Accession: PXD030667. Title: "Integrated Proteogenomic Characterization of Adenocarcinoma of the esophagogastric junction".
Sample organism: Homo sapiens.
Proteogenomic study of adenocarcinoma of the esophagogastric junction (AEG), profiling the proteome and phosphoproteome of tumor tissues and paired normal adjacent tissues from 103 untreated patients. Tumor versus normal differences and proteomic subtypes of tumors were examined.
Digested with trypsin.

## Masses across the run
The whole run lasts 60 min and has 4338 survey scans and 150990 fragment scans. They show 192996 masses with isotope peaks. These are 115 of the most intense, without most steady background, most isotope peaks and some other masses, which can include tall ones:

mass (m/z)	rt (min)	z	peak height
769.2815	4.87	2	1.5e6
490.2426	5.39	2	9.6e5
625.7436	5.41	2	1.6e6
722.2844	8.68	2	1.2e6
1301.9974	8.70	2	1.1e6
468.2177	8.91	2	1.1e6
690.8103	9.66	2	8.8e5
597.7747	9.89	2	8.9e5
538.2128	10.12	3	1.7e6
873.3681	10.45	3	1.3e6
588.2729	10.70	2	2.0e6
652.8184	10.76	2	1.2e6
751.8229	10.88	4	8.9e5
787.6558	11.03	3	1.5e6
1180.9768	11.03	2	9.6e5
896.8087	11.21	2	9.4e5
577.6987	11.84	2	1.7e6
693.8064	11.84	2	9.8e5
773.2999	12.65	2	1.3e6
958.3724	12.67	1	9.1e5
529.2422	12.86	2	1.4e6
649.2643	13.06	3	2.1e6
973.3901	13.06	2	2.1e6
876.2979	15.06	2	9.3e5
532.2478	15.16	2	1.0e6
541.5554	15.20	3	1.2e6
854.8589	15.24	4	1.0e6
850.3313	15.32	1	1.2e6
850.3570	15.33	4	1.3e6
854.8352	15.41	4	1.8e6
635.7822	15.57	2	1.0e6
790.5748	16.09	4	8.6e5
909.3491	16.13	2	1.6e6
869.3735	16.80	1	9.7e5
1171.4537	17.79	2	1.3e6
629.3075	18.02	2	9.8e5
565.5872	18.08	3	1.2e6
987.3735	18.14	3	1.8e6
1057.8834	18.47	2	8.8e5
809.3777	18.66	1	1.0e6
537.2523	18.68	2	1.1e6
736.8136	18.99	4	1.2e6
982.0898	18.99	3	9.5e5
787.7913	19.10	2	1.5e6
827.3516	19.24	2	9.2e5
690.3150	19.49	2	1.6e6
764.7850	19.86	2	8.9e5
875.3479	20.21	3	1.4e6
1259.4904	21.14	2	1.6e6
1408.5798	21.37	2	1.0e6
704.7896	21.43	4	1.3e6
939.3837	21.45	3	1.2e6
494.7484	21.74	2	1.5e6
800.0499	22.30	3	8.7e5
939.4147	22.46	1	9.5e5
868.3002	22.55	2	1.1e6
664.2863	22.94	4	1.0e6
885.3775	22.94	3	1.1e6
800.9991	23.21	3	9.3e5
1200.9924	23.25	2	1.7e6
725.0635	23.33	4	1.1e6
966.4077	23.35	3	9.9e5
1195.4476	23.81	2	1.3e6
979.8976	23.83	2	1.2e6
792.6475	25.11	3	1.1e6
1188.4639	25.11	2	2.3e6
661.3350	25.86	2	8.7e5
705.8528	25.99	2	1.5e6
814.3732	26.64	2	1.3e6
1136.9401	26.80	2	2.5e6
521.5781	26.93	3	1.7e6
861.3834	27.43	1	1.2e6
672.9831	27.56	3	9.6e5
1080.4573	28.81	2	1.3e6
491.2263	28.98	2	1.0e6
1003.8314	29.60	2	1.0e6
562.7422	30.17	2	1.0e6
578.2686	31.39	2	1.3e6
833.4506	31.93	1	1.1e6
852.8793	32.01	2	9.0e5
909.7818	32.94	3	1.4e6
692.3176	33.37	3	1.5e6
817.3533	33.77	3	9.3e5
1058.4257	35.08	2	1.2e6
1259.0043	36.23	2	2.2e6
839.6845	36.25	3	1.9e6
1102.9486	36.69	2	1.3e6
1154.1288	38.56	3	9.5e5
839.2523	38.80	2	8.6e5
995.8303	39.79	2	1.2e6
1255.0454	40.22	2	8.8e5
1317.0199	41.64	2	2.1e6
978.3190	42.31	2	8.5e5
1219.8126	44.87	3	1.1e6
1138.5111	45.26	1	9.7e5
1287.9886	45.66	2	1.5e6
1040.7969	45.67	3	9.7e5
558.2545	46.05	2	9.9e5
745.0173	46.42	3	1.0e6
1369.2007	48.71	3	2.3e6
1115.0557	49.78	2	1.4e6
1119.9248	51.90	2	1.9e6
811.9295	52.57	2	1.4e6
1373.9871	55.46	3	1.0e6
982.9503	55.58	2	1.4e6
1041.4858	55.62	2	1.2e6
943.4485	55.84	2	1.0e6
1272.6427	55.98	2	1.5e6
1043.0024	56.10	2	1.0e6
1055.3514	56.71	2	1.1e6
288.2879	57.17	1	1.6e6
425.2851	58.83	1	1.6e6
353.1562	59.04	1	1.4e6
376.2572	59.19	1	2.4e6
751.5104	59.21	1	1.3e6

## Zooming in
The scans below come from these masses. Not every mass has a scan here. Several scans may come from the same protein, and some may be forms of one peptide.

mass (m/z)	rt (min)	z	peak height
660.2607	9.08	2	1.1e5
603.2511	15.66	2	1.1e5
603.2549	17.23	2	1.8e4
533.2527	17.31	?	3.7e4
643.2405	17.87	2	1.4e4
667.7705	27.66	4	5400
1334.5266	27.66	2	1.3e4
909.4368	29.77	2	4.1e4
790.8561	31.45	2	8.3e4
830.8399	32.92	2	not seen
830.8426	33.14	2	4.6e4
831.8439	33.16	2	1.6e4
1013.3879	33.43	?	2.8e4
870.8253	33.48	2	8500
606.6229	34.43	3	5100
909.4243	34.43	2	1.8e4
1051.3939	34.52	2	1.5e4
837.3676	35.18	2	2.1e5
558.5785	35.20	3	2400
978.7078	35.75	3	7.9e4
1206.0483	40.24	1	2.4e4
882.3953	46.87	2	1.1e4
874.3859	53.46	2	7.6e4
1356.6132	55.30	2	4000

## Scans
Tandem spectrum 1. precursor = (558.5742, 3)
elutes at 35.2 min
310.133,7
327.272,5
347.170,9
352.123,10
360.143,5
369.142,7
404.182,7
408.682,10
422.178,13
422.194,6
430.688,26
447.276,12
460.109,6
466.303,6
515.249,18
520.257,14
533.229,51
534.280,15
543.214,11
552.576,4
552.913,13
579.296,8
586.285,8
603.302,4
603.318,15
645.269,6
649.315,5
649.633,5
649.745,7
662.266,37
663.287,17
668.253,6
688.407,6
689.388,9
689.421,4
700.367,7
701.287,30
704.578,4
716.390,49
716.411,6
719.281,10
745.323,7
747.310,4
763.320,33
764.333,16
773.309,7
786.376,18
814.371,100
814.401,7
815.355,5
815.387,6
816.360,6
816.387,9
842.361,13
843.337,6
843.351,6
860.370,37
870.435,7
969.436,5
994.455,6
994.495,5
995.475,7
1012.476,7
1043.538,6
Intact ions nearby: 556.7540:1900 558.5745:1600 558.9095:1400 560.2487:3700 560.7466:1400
ID: KLS[Phospho]YEIPTEEGGDR
Estimated confidence: 85%
Competing matches: n/a
Matched peaks:
347.170	y3
404.182	y4
533.229	y5
662.266	y6
763.320	y7
860.370	y8
430.688	y8^2
701.287	b5
814.371	b6
1012.476	b8
842.361	y8-18
843.351	y8-17
422.178	y8-17^2
603.318	b5-98
716.390	b6-98
994.455	b8-18
1043.538	b9-98
786.376	a6
552.576	precursor-18^3
552.913	precursor-17^3
460.109	internal-S[Phospho]YE

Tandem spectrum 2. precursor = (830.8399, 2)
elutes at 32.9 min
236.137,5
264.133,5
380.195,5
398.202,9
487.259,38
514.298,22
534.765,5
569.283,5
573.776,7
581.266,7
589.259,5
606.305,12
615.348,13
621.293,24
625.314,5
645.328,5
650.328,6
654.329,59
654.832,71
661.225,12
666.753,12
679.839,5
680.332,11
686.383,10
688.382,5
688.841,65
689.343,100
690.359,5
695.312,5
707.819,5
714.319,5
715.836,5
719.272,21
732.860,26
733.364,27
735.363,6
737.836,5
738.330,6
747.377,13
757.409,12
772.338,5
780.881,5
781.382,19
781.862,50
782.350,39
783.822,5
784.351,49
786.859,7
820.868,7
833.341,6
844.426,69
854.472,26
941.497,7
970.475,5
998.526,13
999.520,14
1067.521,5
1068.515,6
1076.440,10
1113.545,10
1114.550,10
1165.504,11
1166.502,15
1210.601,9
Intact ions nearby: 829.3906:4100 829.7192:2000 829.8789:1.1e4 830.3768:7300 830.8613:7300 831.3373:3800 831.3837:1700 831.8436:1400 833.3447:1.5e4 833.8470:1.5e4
ID: AGSIS[Phospho]PGS[Phospho]PPYPQSR
Estimated confidence: 95%
Competing matches: n/a
Matched peaks:
487.259	y4
650.328	y5
747.377	y6
844.426	y7
1165.504	y10
666.753	y11^2
970.475	y9-98
1067.521	y10-98
398.202	b5-98
719.272	b8-98
1076.440	b11-98
781.862	precursor-98^2
1068.515	y10-98 iso1
1166.502	y10 iso1

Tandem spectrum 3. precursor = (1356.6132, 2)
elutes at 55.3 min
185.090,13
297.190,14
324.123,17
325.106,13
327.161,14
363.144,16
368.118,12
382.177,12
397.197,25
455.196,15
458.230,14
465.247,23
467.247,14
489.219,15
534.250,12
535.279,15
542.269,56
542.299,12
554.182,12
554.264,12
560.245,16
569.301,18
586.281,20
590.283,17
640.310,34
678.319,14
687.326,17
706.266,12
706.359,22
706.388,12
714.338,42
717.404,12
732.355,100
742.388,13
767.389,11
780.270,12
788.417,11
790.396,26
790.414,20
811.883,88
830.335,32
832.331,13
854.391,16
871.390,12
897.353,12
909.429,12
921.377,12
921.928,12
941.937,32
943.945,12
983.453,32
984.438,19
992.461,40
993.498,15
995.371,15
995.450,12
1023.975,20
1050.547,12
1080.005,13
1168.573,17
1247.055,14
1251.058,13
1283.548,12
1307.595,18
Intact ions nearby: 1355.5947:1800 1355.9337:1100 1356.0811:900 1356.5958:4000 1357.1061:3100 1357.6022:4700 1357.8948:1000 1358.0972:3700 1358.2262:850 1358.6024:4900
ID: S[Phospho]LSEGLYPYPPEMGKPATGDFGYR
Estimated confidence: 85%
Competing matches: SLS[Phospho]EGLYPYPPEMGKPATGDFGYR 5%
Localization is not certain.
Matched peaks (best match):
542.269	y4
983.453	y9
1168.573	y11
811.883	y15^2
941.937	y17^2
1080.005	y19^2
368.118	b3
554.182	b5
830.335	b7
569.301	b6-98
732.355	b7-98
992.461	b9-98
1307.595	precursor-98^2
297.190	internal-KPA
455.196	internal-PPEM
640.310	internal-PPEMGK

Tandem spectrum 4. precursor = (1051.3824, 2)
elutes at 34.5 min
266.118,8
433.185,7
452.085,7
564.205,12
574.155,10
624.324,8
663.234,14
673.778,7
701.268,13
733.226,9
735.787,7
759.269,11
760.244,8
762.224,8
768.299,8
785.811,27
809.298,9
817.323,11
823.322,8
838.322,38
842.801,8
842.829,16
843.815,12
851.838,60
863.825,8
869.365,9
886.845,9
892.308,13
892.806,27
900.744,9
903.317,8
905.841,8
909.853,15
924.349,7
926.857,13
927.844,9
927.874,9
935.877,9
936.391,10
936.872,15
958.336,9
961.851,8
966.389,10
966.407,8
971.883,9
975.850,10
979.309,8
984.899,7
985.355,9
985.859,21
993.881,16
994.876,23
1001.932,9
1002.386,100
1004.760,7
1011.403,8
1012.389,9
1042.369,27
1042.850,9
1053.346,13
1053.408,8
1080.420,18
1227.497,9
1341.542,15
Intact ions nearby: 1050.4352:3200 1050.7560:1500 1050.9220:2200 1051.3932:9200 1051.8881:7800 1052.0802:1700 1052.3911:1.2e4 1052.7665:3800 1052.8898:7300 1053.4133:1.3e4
ID: WDS[Phospho]YENFNQHHEDSVD
Estimated confidence: 99%
Competing matches: n/a
Matched peaks:
564.205	y5
701.268	y6
838.322	y7
966.389	y8
1080.420	y9
1227.497	y10
1341.542	y11
735.787	y12^2
817.323	y13^2
958.336	y15^2
851.838	y14-98^2
892.308	y14-17^2
663.234	b5-98
924.349	b7-98
842.829	b13-98^2
935.877	b15-98^2
975.850	b15-18^2
1002.386	precursor-98^2
1042.369	precursor-18^2
1042.850	precursor-17^2
892.806	y14-17^2 iso1

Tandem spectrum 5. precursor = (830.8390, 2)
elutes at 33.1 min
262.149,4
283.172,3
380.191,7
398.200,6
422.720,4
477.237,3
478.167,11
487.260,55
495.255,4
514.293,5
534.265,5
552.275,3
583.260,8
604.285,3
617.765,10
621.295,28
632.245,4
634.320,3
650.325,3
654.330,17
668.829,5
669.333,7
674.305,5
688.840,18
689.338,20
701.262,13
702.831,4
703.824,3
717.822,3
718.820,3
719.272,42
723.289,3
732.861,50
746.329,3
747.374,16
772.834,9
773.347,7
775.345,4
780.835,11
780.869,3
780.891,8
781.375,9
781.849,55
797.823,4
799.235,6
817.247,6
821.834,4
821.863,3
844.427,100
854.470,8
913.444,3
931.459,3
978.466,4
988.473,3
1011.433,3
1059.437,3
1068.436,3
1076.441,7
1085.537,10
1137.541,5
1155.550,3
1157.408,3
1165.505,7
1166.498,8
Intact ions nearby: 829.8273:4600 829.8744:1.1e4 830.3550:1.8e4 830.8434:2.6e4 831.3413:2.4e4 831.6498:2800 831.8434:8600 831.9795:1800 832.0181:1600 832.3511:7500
The same precursor as scan 2 and at about the same time. Recurring here: that scan's y4, y5, y6, y7 and y10.
ID: AGSIS[Phospho]PGS[Phospho]PPYPQSR
Estimated confidence: 99%
Competing matches: n/a
Matched peaks:
262.149	y2
487.260	y4
650.325	y5
747.374	y6
844.427	y7
422.720	y7^2
1011.433	y8
1068.436	y9
1165.505	y10
583.260	y10^2
723.289	y12^2
817.247	b8
913.444	y8-98
534.265	y10-98^2
617.765	y11-98^2
674.305	y12-98^2
717.822	y13-98^2
746.329	y14-98^2
398.200	b5-98
478.167	b5-18
495.255	b6-98
552.275	b7-98
632.245	b7-18
719.272	b8-98
799.235	b8-18
1076.441	b11-98
781.849	precursor-98^2
821.834	precursor-18^2

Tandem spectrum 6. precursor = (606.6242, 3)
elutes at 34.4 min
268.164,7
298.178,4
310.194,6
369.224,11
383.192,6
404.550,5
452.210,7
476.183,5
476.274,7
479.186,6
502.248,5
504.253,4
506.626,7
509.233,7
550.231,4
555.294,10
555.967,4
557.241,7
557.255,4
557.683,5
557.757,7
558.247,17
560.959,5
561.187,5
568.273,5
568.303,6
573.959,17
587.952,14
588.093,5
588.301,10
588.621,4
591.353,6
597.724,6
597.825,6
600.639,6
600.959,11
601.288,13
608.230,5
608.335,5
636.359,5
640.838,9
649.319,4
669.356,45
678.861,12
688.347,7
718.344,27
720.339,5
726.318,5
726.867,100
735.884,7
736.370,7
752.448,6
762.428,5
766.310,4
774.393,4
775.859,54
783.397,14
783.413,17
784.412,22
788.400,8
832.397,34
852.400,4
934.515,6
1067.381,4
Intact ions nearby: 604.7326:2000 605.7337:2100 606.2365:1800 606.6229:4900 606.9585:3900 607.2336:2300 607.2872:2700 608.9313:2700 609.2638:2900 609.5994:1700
ID: GPLDGS[Phospho]PYAQVQRPPR
Estimated confidence: 99%
Competing matches: n/a
Matched peaks:
369.224	y3
752.448	y6
476.274	y8^2
718.344	y12^2
775.859	y13^2
832.397	y14^2
268.164	b3
383.192	b4
636.359	y5-17
934.515	y8-17
597.825	y10-17^2
640.838	y11-98^2
669.356	y12-98^2
726.867	y13-98^2
783.413	y14-98^2
509.233	b6-98
573.959	precursor-98^3
600.959	precursor-17^3
601.288	precursor-17^3 iso1

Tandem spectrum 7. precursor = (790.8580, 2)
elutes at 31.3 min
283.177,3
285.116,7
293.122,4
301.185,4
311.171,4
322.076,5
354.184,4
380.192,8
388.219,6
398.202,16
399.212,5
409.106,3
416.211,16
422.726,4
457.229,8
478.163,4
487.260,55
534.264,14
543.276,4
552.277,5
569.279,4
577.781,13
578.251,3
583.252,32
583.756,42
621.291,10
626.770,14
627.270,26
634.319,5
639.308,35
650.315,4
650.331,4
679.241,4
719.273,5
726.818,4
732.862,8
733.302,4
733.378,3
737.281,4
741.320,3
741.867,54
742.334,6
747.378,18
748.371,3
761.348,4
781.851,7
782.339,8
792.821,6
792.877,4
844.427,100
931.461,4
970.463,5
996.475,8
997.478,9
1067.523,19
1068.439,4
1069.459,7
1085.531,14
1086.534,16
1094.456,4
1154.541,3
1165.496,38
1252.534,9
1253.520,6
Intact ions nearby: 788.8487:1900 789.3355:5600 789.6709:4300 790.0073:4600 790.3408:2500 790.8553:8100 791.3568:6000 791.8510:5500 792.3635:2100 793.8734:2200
Relative to scan 5, the neutral mass is about 79.96 Da lighter. The peaks in common include that scan's y4, y5, y6, y7, y7^2, y9, y10 and y10^2. Shifted by that mass: that scan's b8 to 737.281.
ID: AGSISPGS[Phospho]PPYPQSR
Estimated confidence: 99%
Competing matches: n/a
Matched peaks:
487.260	y4
650.331	y5
747.378	y6
844.427	y7
422.726	y7^2
1068.439	y9
1165.496	y10
583.252	y10^2
1252.534	y11
626.770	y11^2
726.818	y13^2
416.211	b5
737.281	b8
1094.456	b11
457.229	y8-98^2
970.463	y9-98
1067.523	y10-98
534.264	y10-98^2
1154.541	y11-98
577.781	y11-98^2
634.319	y12-98^2
311.171	b4-18
398.202	b5-18
552.277	b7-18
639.308	b8-98
719.273	b8-18
996.475	b11-98
388.219	a5
741.867	precursor-98^2
781.851	precursor-18^2
782.339	precursor-17^2
322.076	internal-PGS[Phospho]
679.241	internal-PGS[Phospho]PPY
583.756	y10^2 iso1
997.478	b11-98 iso1

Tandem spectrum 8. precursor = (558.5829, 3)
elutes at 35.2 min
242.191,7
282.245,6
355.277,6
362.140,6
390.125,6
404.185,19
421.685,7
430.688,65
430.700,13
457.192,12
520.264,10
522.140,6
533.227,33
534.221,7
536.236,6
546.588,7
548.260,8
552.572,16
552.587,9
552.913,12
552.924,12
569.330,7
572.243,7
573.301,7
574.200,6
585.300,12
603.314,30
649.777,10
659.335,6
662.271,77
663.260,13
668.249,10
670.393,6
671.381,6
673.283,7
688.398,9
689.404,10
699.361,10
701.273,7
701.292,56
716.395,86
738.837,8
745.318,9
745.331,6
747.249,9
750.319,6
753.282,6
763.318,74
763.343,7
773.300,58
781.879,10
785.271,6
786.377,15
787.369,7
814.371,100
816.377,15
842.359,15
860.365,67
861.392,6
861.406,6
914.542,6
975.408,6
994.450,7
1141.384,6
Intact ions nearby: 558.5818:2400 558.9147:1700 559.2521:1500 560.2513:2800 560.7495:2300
The same precursor as scan 1 and at about the same time. Recurring here: that scan's b5, b6, y4, y5, y6, y7, y8 and y8^2.
ID: KLS[Phospho]YEIPTEEGGDR
Estimated confidence: 95%
Competing matches: n/a
Matched peaks:
404.185	y4
533.227	y5
662.271	y6
763.318	y7
860.365	y8
430.688	y8^2
242.191	b2
572.243	b4
701.292	b5
814.371	b6
750.319	b13^2
745.318	y7-18
842.359	y8-18
421.685	y8-18^2
603.314	b5-98
716.395	b6-98
994.450	b8-18
786.377	a6
552.587	precursor-18^3
552.913	precursor-17^3
457.192	internal-PTEE
552.924	precursor-18^3 iso1

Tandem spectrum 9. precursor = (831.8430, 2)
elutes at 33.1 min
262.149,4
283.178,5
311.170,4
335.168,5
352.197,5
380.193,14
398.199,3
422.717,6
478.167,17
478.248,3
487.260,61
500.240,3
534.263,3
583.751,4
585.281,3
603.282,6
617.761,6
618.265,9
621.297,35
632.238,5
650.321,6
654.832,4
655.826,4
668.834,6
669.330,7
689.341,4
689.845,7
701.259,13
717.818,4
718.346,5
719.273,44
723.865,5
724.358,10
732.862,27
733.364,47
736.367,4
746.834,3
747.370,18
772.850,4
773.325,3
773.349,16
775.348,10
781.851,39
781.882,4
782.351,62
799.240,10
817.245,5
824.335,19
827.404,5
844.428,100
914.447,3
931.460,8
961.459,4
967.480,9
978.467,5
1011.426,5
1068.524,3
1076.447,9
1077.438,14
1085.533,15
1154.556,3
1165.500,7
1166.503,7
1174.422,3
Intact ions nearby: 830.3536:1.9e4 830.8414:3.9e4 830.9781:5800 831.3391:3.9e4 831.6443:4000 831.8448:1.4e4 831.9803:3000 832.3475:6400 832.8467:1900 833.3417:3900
ID: AGS[Phospho]IS[Phospho]PGSPPYPQSR at M+2
Estimated confidence: 85%
Competing matches: AGSIS[Phospho]PGS[Phospho]PPYPQSR at M+2 10%
Localization is not certain.
Matched peaks (best match):
262.149	y2
487.260	y4
650.321	y5
747.370	y6
844.428	y7
422.717	y7^2
931.460	y8
1085.533	y10
817.245	b8
1174.422	b11
827.404	y7-17
534.263	y10-18^2
1154.556	y11-98
617.761	y11-18^2
717.818	y13-98^2
311.170	b4-98
478.167	b5-98
632.238	b7-98
719.273	b8-98
799.240	b8-18
1076.447	b11-98
781.851	precursor-98^2
618.265	y11-18^2 iso1
782.351	precursor-98^2 iso1

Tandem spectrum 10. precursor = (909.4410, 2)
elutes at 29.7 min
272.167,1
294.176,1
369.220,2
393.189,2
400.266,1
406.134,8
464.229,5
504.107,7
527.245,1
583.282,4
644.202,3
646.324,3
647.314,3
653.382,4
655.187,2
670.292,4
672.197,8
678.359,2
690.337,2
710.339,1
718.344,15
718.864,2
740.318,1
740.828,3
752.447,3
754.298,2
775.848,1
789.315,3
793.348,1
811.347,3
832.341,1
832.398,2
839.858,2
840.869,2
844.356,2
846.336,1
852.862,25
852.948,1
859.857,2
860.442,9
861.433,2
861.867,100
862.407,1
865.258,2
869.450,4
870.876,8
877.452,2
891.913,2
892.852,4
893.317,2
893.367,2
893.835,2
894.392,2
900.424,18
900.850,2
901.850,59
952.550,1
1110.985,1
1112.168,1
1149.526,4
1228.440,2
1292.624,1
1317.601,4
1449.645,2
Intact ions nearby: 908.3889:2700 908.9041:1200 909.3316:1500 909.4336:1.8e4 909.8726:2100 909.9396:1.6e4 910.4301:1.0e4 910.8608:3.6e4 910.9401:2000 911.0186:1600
Same neutral mass as scan 6, in a different charge state, but 5 min earlier. A modification may sit on another residue here, which would move the fragments between the two sites. Shared peaks include scan 6's y3, y6, y12^2, y13^2 and y14^2.
ID: GPLDGSPY[Phospho]AQVQRPPR
Estimated confidence: 98%
Competing matches: n/a
Matched peaks:
272.167	y2
369.220	y3
653.382	y5
752.447	y6
646.324	y10^2
718.344	y12^2
775.848	y13^2
832.398	y14^2
527.245	b6
1449.645	b13
860.442	precursor-98^2
900.424	precursor-18^2

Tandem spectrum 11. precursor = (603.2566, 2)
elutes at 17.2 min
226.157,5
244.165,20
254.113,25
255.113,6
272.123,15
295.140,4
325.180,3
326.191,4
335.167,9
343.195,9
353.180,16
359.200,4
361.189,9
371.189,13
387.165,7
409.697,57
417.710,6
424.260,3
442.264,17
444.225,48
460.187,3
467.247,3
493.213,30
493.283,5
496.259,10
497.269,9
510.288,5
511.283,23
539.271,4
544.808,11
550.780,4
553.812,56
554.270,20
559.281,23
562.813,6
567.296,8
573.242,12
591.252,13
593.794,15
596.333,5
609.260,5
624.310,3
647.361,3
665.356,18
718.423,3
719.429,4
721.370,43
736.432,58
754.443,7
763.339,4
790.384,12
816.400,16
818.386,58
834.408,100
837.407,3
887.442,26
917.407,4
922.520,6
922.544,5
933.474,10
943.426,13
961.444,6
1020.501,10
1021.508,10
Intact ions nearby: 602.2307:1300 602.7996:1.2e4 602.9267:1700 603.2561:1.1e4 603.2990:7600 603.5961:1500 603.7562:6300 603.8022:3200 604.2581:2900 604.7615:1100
ID: GYPS[Phospho]PGAHSPR
Estimated confidence: 99%
Competing matches: n/a
Matched peaks:
359.200	y3
496.259	y4
567.296	y5
721.370	y7
361.189	y7^2
493.213	y9^2
790.384	y8-98
887.442	y9-98
444.225	y9-98^2
387.165	b4-98
554.270	precursor-98^2

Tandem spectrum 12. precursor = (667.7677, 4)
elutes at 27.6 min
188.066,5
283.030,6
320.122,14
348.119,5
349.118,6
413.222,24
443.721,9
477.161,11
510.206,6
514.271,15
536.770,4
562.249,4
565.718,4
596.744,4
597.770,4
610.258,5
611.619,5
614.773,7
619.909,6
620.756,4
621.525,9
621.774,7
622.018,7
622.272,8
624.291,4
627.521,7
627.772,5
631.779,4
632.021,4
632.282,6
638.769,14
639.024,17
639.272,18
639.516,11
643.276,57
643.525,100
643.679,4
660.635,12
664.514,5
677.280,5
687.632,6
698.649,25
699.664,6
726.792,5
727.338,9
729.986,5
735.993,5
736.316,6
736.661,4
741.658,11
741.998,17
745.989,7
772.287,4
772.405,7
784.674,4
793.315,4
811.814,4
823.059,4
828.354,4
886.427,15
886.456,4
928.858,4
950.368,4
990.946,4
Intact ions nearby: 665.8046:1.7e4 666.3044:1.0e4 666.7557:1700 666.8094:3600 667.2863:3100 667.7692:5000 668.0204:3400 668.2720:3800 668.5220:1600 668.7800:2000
ID: DS[Phospho]YENFNQHHEDSVDGSLTHTR
Estimated confidence: 98%
Competing matches: n/a
Matched peaks:
413.222	y3
514.271	y4
886.427	y8
443.721	y8^2
536.770	y10^2
727.338	y13^2
611.619	y16^3
660.635	y17^3
698.649	y18^3
741.658	y19^3
283.030	b2
348.119	b3-98
477.161	b4-98
793.315	b13-98^2
928.858	b16-98^2
643.276	precursor-98^4
643.525	precursor-98^4 iso1
741.998	y19^3 iso1

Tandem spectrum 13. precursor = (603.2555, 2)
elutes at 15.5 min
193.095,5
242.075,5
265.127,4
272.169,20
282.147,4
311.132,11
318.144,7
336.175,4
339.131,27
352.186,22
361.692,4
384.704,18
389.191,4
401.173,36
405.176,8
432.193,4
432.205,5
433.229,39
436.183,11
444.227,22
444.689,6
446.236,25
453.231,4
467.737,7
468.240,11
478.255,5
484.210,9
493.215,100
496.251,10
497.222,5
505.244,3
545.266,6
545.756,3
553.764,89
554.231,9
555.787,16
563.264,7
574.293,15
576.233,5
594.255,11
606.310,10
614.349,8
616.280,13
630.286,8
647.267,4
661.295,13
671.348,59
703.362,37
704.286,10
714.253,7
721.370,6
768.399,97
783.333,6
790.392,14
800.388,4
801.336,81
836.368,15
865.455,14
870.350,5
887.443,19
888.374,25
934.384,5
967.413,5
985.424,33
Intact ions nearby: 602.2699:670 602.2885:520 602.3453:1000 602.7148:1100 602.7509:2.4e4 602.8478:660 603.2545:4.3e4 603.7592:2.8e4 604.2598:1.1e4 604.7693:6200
ID: GYPSPGAHS[Phospho]PR
Estimated confidence: 99%
Competing matches: n/a
Matched peaks:
272.169	y2
576.233	y4
647.267	y5
704.286	y6
801.336	y7
401.173	y7^2
888.374	y8
444.689	y8^2
985.424	y9
493.215	y9^2
318.144	b3
405.176	b4
630.286	b7
478.255	y4-98
606.310	y6-98
703.362	y7-98
783.333	y7-18
352.186	y7-98^2
790.392	y8-98
887.443	y9-98
967.413	y9-18
444.227	y9-98^2
836.368	b9-98
193.095	a2
594.255	precursor-18^2
282.147	internal-PSP

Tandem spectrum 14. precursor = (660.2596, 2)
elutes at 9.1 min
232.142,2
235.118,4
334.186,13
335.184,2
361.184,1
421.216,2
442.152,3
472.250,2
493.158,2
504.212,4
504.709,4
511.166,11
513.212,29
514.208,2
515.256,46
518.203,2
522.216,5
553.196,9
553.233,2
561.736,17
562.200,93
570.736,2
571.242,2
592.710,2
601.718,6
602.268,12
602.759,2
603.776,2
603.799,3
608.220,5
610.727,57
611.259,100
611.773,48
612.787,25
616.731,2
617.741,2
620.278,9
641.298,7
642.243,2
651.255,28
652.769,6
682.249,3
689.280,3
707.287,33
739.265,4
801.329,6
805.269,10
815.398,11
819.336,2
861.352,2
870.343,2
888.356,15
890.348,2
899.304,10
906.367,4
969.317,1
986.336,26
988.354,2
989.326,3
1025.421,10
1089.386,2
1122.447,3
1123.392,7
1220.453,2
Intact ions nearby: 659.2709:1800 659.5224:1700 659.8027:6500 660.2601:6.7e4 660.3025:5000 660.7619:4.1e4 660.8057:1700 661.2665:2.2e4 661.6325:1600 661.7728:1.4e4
ID: VPHSC[Carbamidomethyl]GS[Phospho]PGEGR
Estimated confidence: 99%
Competing matches: n/a
Matched peaks:
232.142	y2
361.184	y3
515.256	y5
682.249	y6
739.265	y7
899.304	y8
986.336	y9
1123.392	y10
562.200	y10^2
1220.453	y11
610.727	y11^2
334.186	b3
421.216	b4
805.269	b7
641.298	y7-98
801.329	y8-98
888.356	y9-98
969.317	y9-17
1025.421	y10-98
513.212	y10-98^2
553.196	y10-18^2
561.736	y11-98^2
601.718	y11-18^2
707.287	b7-98
861.352	b9-98
651.255	precursor-18^2
235.118	internal-PH
442.152	internal-HSC[Carbamidomethyl]G

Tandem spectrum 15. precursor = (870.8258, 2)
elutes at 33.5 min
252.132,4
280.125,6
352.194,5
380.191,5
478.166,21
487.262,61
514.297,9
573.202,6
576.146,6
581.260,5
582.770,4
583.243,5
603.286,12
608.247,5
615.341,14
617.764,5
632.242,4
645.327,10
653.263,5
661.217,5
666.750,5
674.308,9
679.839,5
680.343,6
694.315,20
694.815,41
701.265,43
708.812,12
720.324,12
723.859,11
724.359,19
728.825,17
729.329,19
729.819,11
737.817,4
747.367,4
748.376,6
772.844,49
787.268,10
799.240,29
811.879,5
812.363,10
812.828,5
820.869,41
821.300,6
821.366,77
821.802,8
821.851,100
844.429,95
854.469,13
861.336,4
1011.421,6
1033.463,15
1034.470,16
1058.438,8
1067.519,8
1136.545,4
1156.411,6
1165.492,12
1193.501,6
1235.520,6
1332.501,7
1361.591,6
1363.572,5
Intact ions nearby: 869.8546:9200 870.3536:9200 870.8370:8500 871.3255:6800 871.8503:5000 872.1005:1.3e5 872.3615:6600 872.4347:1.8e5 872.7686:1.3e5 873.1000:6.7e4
Relative to scan 2, this peptide measures about 79.97 Da heavier. Shared peaks include that scan's y4, y6, y7, y10 and y11^2.
ID: AGS[Phospho]IS[Phospho]PGS[Phospho]PPYPQSR
Estimated confidence: 95%
Competing matches: n/a
Matched peaks:
487.262	y4
747.367	y6
844.429	y7
1011.421	y8
1165.492	y10
583.243	y10^2
1332.501	y11
666.750	y11^2
576.146	b5
1067.519	y10-98
617.764	y11-98^2
674.308	y12-98^2
478.166	b5-98
632.242	b7-98
799.240	b8-98
1156.411	b11-98
821.851	precursor-98^2

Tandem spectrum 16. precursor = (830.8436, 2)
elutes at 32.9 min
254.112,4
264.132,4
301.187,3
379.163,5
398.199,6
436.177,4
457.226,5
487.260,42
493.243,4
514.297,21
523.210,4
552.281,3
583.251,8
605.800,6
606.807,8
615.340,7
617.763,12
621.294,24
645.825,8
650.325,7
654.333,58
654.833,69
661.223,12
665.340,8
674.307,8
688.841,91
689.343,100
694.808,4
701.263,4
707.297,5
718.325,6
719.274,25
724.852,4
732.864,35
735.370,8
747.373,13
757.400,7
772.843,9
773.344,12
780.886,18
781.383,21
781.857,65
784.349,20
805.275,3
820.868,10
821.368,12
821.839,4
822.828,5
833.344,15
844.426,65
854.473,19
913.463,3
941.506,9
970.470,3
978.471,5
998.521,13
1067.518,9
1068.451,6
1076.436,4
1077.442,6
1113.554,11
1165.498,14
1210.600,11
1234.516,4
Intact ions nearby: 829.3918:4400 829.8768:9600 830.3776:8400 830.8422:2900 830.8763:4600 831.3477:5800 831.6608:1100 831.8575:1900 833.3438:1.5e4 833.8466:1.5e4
The same precursor as scan 2 and at about the same time. The peaks in common include that scan's y4, y5, y6, y7 and y10.
ID: AGSIS[Phospho]PGS[Phospho]PPYPQSR
Estimated confidence: 99%
Competing matches: n/a
Matched peaks:
487.260	y4
650.325	y5
747.373	y6
844.426	y7
1068.451	y9
1165.498	y10
583.251	y10^2
457.226	y8-98^2
970.470	y9-98
1067.518	y10-98
1234.516	y11-98
617.763	y11-98^2
674.307	y12-98^2
398.199	b5-98
552.281	b7-98
719.274	b8-98
1076.436	b11-98
781.857	precursor-98^2
821.839	precursor-18^2

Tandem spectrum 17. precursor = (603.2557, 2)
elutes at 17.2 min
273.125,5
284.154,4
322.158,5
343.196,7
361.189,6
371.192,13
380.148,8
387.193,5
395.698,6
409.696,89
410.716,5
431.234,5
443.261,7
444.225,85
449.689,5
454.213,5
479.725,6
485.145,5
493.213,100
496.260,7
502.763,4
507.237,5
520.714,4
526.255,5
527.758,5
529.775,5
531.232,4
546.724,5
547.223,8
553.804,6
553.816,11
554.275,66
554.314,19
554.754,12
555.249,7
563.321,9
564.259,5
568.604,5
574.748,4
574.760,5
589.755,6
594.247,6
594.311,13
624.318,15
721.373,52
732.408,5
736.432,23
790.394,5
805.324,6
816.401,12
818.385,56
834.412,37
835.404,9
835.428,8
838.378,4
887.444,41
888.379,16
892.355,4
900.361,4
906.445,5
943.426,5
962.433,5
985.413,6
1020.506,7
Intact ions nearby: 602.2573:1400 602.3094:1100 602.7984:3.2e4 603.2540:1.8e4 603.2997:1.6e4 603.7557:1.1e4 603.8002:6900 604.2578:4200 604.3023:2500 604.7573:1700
The same precursor as scan 13, but 2 min later. A modification may sit on another residue here, which would move the fragments between the two sites. Shared peaks include scan 13's y8, y9 and y9^2.
ID: GYPS[Phospho]PGAHSPR
Estimated confidence: 99%
Competing matches: n/a
Matched peaks:
496.260	y4
284.154	y5^2
624.318	y6
721.373	y7
361.189	y7^2
888.379	y8
985.413	y9
493.213	y9^2
574.748	y10^2
485.145	b4
790.394	y8-98
395.698	y8-98^2
887.444	y9-98
444.225	y9-98^2
554.275	precursor-98^2
594.247	precursor-18^2

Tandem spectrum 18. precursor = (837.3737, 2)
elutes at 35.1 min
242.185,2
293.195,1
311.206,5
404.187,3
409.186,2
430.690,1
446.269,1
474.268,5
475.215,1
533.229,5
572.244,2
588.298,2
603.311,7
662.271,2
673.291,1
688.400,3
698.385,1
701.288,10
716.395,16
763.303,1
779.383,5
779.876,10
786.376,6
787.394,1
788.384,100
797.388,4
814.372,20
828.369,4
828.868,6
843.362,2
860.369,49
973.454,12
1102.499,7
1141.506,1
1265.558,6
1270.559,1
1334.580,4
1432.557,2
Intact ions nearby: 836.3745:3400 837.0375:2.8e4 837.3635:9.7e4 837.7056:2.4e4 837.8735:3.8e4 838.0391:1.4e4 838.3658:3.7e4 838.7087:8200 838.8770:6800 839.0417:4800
The same neutral mass as scan 8, in a different charge state and at about the same time. Shared peaks include that scan's b4, b5, b6, y4, y5, y6, y8 and y8^2.
ID: KLS[Phospho]YEIPTEEGGDR
Estimated confidence: 99%
Competing matches: n/a
Matched peaks:
404.187	y4
533.229	y5
662.271	y6
860.369	y8
430.690	y8^2
973.454	y9
1102.499	y10
1265.558	y11
1432.557	y12
242.185	b2
409.186	b3
572.244	b4
701.288	b5
814.372	b6
1141.506	b9
1270.559	b10
1334.580	y12-98
311.206	b3-98
474.268	b4-98
603.311	b5-98
716.395	b6-98
673.291	a5
786.376	a6
788.384	precursor-98^2
828.369	precursor-18^2
828.868	precursor-18^2 iso1

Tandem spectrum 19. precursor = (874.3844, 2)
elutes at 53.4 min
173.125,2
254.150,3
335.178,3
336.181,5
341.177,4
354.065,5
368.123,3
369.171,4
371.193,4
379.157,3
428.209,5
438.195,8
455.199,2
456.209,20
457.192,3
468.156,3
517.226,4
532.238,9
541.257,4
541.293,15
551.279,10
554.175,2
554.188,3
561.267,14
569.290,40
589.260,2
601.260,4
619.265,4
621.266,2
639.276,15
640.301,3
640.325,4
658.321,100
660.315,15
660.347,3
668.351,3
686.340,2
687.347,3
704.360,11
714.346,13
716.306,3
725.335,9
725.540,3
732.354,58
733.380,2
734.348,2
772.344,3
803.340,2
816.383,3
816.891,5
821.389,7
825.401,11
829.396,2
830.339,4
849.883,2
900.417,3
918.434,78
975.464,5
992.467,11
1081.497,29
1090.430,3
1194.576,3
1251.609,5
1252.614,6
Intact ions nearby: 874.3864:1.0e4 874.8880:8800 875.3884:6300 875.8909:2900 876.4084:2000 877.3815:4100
Against scan 3, this peptide measures about 964.46 Da lighter. The peaks in common include that scan's b3, b5 and b7.
ID: S[Phospho]LSEGLYPYPPEMGK
Estimated confidence: 80%
Competing matches: SLS[Phospho]EGLYPYPPEMGK 20%
Localization is not certain.
Matched peaks (best match):
335.178	y3
561.267	y5
658.321	y6
821.389	y7
918.434	y8
1081.497	y9
541.257	y9^2
1194.576	y10
1251.609	y11
734.348	y13^2
368.123	b3
554.188	b5
830.339	b7
1090.430	b9
640.301	y6-18
900.417	y8-18
725.335	y13-18^2
456.209	b5-98
569.290	b6-98
732.354	b7-98
829.396	b8-98
992.467	b9-98
825.401	precursor-98^2
455.199	internal-PPEM
1252.614	y11 iso1

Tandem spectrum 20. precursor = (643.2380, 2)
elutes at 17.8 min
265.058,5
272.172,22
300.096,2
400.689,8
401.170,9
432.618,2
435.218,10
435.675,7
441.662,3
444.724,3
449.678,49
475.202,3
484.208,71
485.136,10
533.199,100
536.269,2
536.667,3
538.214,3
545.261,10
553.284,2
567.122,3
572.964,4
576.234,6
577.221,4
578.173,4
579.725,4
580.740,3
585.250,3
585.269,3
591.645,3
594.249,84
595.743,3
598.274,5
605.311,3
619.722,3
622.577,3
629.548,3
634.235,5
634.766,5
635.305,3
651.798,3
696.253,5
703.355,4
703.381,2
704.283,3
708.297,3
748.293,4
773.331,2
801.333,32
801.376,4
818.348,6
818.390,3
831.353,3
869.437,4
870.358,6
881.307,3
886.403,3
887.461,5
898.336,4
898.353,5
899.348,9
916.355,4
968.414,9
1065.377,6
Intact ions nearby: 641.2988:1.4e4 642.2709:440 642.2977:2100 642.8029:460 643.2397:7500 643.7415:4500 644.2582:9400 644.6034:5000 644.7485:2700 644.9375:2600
Against scan 11, the neutral mass is about 79.96 Da heavier. Moved by the same mass, divided by the ion's charge: that scan's y4 to 576.234, y7 to 801.333, y7^2 to 401.170, y9^2 to 533.199.
ID: GYPS[Phospho]PGAHS[Phospho]PR
Estimated confidence: 99%
Competing matches: n/a
Matched peaks:
272.172	y2
576.234	y4
704.283	y6
801.333	y7
401.170	y7^2
1065.377	y9
533.199	y9^2
485.136	b4
703.355	y7-98
870.358	y8-98
435.675	y8-98^2
484.208	y9-98^2
594.249	precursor-98^2
634.235	precursor-18^2
265.058	internal-PS[Phospho]

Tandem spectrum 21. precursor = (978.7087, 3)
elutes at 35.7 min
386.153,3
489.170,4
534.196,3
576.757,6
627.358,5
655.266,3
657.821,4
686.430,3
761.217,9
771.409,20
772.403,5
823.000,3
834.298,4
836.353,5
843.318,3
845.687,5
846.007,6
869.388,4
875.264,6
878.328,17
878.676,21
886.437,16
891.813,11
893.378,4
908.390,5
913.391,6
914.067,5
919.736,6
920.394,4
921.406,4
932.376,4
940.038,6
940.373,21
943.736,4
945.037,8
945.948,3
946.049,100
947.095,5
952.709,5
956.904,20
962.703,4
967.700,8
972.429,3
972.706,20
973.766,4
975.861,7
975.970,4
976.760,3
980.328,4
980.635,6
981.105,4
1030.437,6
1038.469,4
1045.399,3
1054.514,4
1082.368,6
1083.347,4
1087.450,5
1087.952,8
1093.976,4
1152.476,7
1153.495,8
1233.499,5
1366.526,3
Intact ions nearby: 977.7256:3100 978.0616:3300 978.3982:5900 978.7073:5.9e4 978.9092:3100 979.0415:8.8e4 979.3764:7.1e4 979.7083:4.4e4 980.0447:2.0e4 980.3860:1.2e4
ID: WDS[Phospho]YENFNQHHEDS[Phospho]VDGSLTHTR
Estimated confidence: 80%
Competing matches: WDSY[Phospho]ENFNQHHEDS[Phospho]VDGSLTHTR 10%
Localization is not certain.
Matched peaks (best match):
627.358	y5
771.409	y7
886.437	y8
576.757	y10^2
956.904	y16^2
1030.437	y17^2
1087.450	y18^2
1233.499	y20^2
761.217	b5
875.264	b6
834.298	b12^2
891.813	b13^2
1082.368	b16^2
1054.514	y10-98
1038.469	y18-98^2
534.196	b4-98
975.861	b15-98^2
946.049	precursor-98^3
972.706	precursor-18^3
1087.952	y18^2 iso1

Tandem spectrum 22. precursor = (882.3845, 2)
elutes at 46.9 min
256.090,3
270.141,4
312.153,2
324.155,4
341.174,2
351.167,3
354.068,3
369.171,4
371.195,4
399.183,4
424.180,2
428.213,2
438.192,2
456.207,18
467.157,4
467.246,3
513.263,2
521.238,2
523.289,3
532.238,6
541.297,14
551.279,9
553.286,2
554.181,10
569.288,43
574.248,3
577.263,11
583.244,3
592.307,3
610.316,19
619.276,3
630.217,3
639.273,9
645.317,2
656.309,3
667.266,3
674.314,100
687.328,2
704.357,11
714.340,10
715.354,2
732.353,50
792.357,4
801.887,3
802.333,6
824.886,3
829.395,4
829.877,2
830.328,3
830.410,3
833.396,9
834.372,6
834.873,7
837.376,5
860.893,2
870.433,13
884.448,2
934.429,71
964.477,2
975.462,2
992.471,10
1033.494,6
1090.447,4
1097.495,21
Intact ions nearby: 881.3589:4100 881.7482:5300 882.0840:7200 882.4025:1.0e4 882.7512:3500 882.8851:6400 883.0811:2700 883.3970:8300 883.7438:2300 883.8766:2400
ID: S[Phospho]LSEGLYPYPPEM[Oxidation]GK
Estimated confidence: 60%
Competing matches: SLS[Phospho]EGLYPYPPEM[Oxidation]GK 40%
Localization is not certain.
Matched peaks (best match):
351.167	y3
577.263	y5
674.314	y6
837.376	y7
934.429	y8
1097.495	y9
554.181	b5
667.266	b6
830.328	b7
1090.447	b9
513.263	y5-64
610.316	y6-64
656.309	y6-18
870.433	y8-64
1033.494	y9-64
270.141	b3-98
399.183	b4-98
456.207	b5-98
569.288	b6-98
732.353	b7-98
992.471	b9-98
639.273	a6
802.333	a7
833.396	precursor-98^2
324.155	internal-PPE
521.238	internal-YPYP

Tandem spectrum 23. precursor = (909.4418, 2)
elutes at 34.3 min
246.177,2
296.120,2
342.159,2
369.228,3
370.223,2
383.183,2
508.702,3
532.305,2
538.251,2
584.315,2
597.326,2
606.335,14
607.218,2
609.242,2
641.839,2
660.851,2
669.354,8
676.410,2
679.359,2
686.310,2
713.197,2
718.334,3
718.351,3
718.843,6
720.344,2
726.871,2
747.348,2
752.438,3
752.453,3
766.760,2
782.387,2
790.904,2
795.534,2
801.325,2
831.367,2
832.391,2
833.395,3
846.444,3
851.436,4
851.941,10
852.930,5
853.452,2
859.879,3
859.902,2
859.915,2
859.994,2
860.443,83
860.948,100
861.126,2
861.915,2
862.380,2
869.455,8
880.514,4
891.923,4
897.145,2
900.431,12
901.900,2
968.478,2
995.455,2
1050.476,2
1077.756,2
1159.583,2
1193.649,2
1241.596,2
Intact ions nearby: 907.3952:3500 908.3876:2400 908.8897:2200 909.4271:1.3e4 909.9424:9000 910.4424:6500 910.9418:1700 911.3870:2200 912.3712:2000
The same precursor as scan 10, but 5 min later. A modification may sit on another residue here, which would move the fragments between the two sites. Shared peaks include that scan's y3, y6, y12^2 and y14^2.
ID: GPLDGS[Phospho]PYAQVQRPPR
Estimated confidence: 90%
Competing matches: n/a
Matched peaks:
369.228	y3
752.453	y6
880.514	y7
606.335	y10^2
718.351	y12^2
832.391	y14^2
607.218	b6
669.354	y12-98^2
726.871	y13-98^2
860.443	precursor-98^2
900.431	precursor-18^2
860.948	precursor-98^2 iso1

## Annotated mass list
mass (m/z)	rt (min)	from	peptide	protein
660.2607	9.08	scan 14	VPHSC[Carbamidomethyl]GS[Phospho]PGEGR	TNS2
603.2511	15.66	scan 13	GYPSPGAHS[Phospho]PR	TNS2
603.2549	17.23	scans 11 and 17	GYPS[Phospho]PGAHSPR	TNS2
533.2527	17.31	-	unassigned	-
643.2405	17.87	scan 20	GYPS[Phospho]PGAHS[Phospho]PR	TNS2
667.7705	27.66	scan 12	DS[Phospho]YENFNQHHEDSVDGSLTHTR	TNS2
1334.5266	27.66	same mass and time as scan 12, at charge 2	DS[Phospho]YENFNQHHEDSVDGSLTHTR	TNS2
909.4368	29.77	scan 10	GPLDGSPY[Phospho]AQVQRPPR	TNS2
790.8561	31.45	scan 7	AGSISPGS[Phospho]PPYPQSR	TNS2
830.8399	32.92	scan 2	AGSIS[Phospho]PGS[Phospho]PPYPQSR	TNS2
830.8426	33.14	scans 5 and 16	AGSIS[Phospho]PGS[Phospho]PPYPQSR	TNS2
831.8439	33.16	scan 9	AGS[Phospho]IS[Phospho]PGSPPYPQSR at M+2 (site uncertain)	TNS2
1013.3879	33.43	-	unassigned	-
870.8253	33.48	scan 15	AGS[Phospho]IS[Phospho]PGS[Phospho]PPYPQSR	TNS2
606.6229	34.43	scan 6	GPLDGS[Phospho]PYAQVQRPPR	TNS2
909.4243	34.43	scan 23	GPLDGS[Phospho]PYAQVQRPPR	TNS2
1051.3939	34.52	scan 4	WDS[Phospho]YENFNQHHEDSVD	TNS2
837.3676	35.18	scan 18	KLS[Phospho]YEIPTEEGGDR	TNS2
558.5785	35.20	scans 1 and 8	KLS[Phospho]YEIPTEEGGDR	TNS2
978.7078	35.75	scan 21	WDS[Phospho]YENFNQHHEDS[Phospho]VDGSLTHTR (site uncertain)	TNS2
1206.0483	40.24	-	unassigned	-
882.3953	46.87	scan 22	S[Phospho]LSEGLYPYPPEM[Oxidation]GK (site uncertain)	TNS2
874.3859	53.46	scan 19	S[Phospho]LSEGLYPYPPEMGK (site uncertain)	TNS2
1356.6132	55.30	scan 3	S[Phospho]LSEGLYPYPPEMGKPATGDFGYR (site uncertain)	TNS2

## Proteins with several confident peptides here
- Scans 1, 2, 3, 4, 5, 6, 7, 8, 9, 10, 11, 12, 13, 14, 15, 16, 17, 18, 19, 20, 21, 22 and 23: 10 peptides of Tensin-2 (TNS2, Q63HR2). These scans cover residues 453-491, 646-669 and 805-856 of its 1409 residues.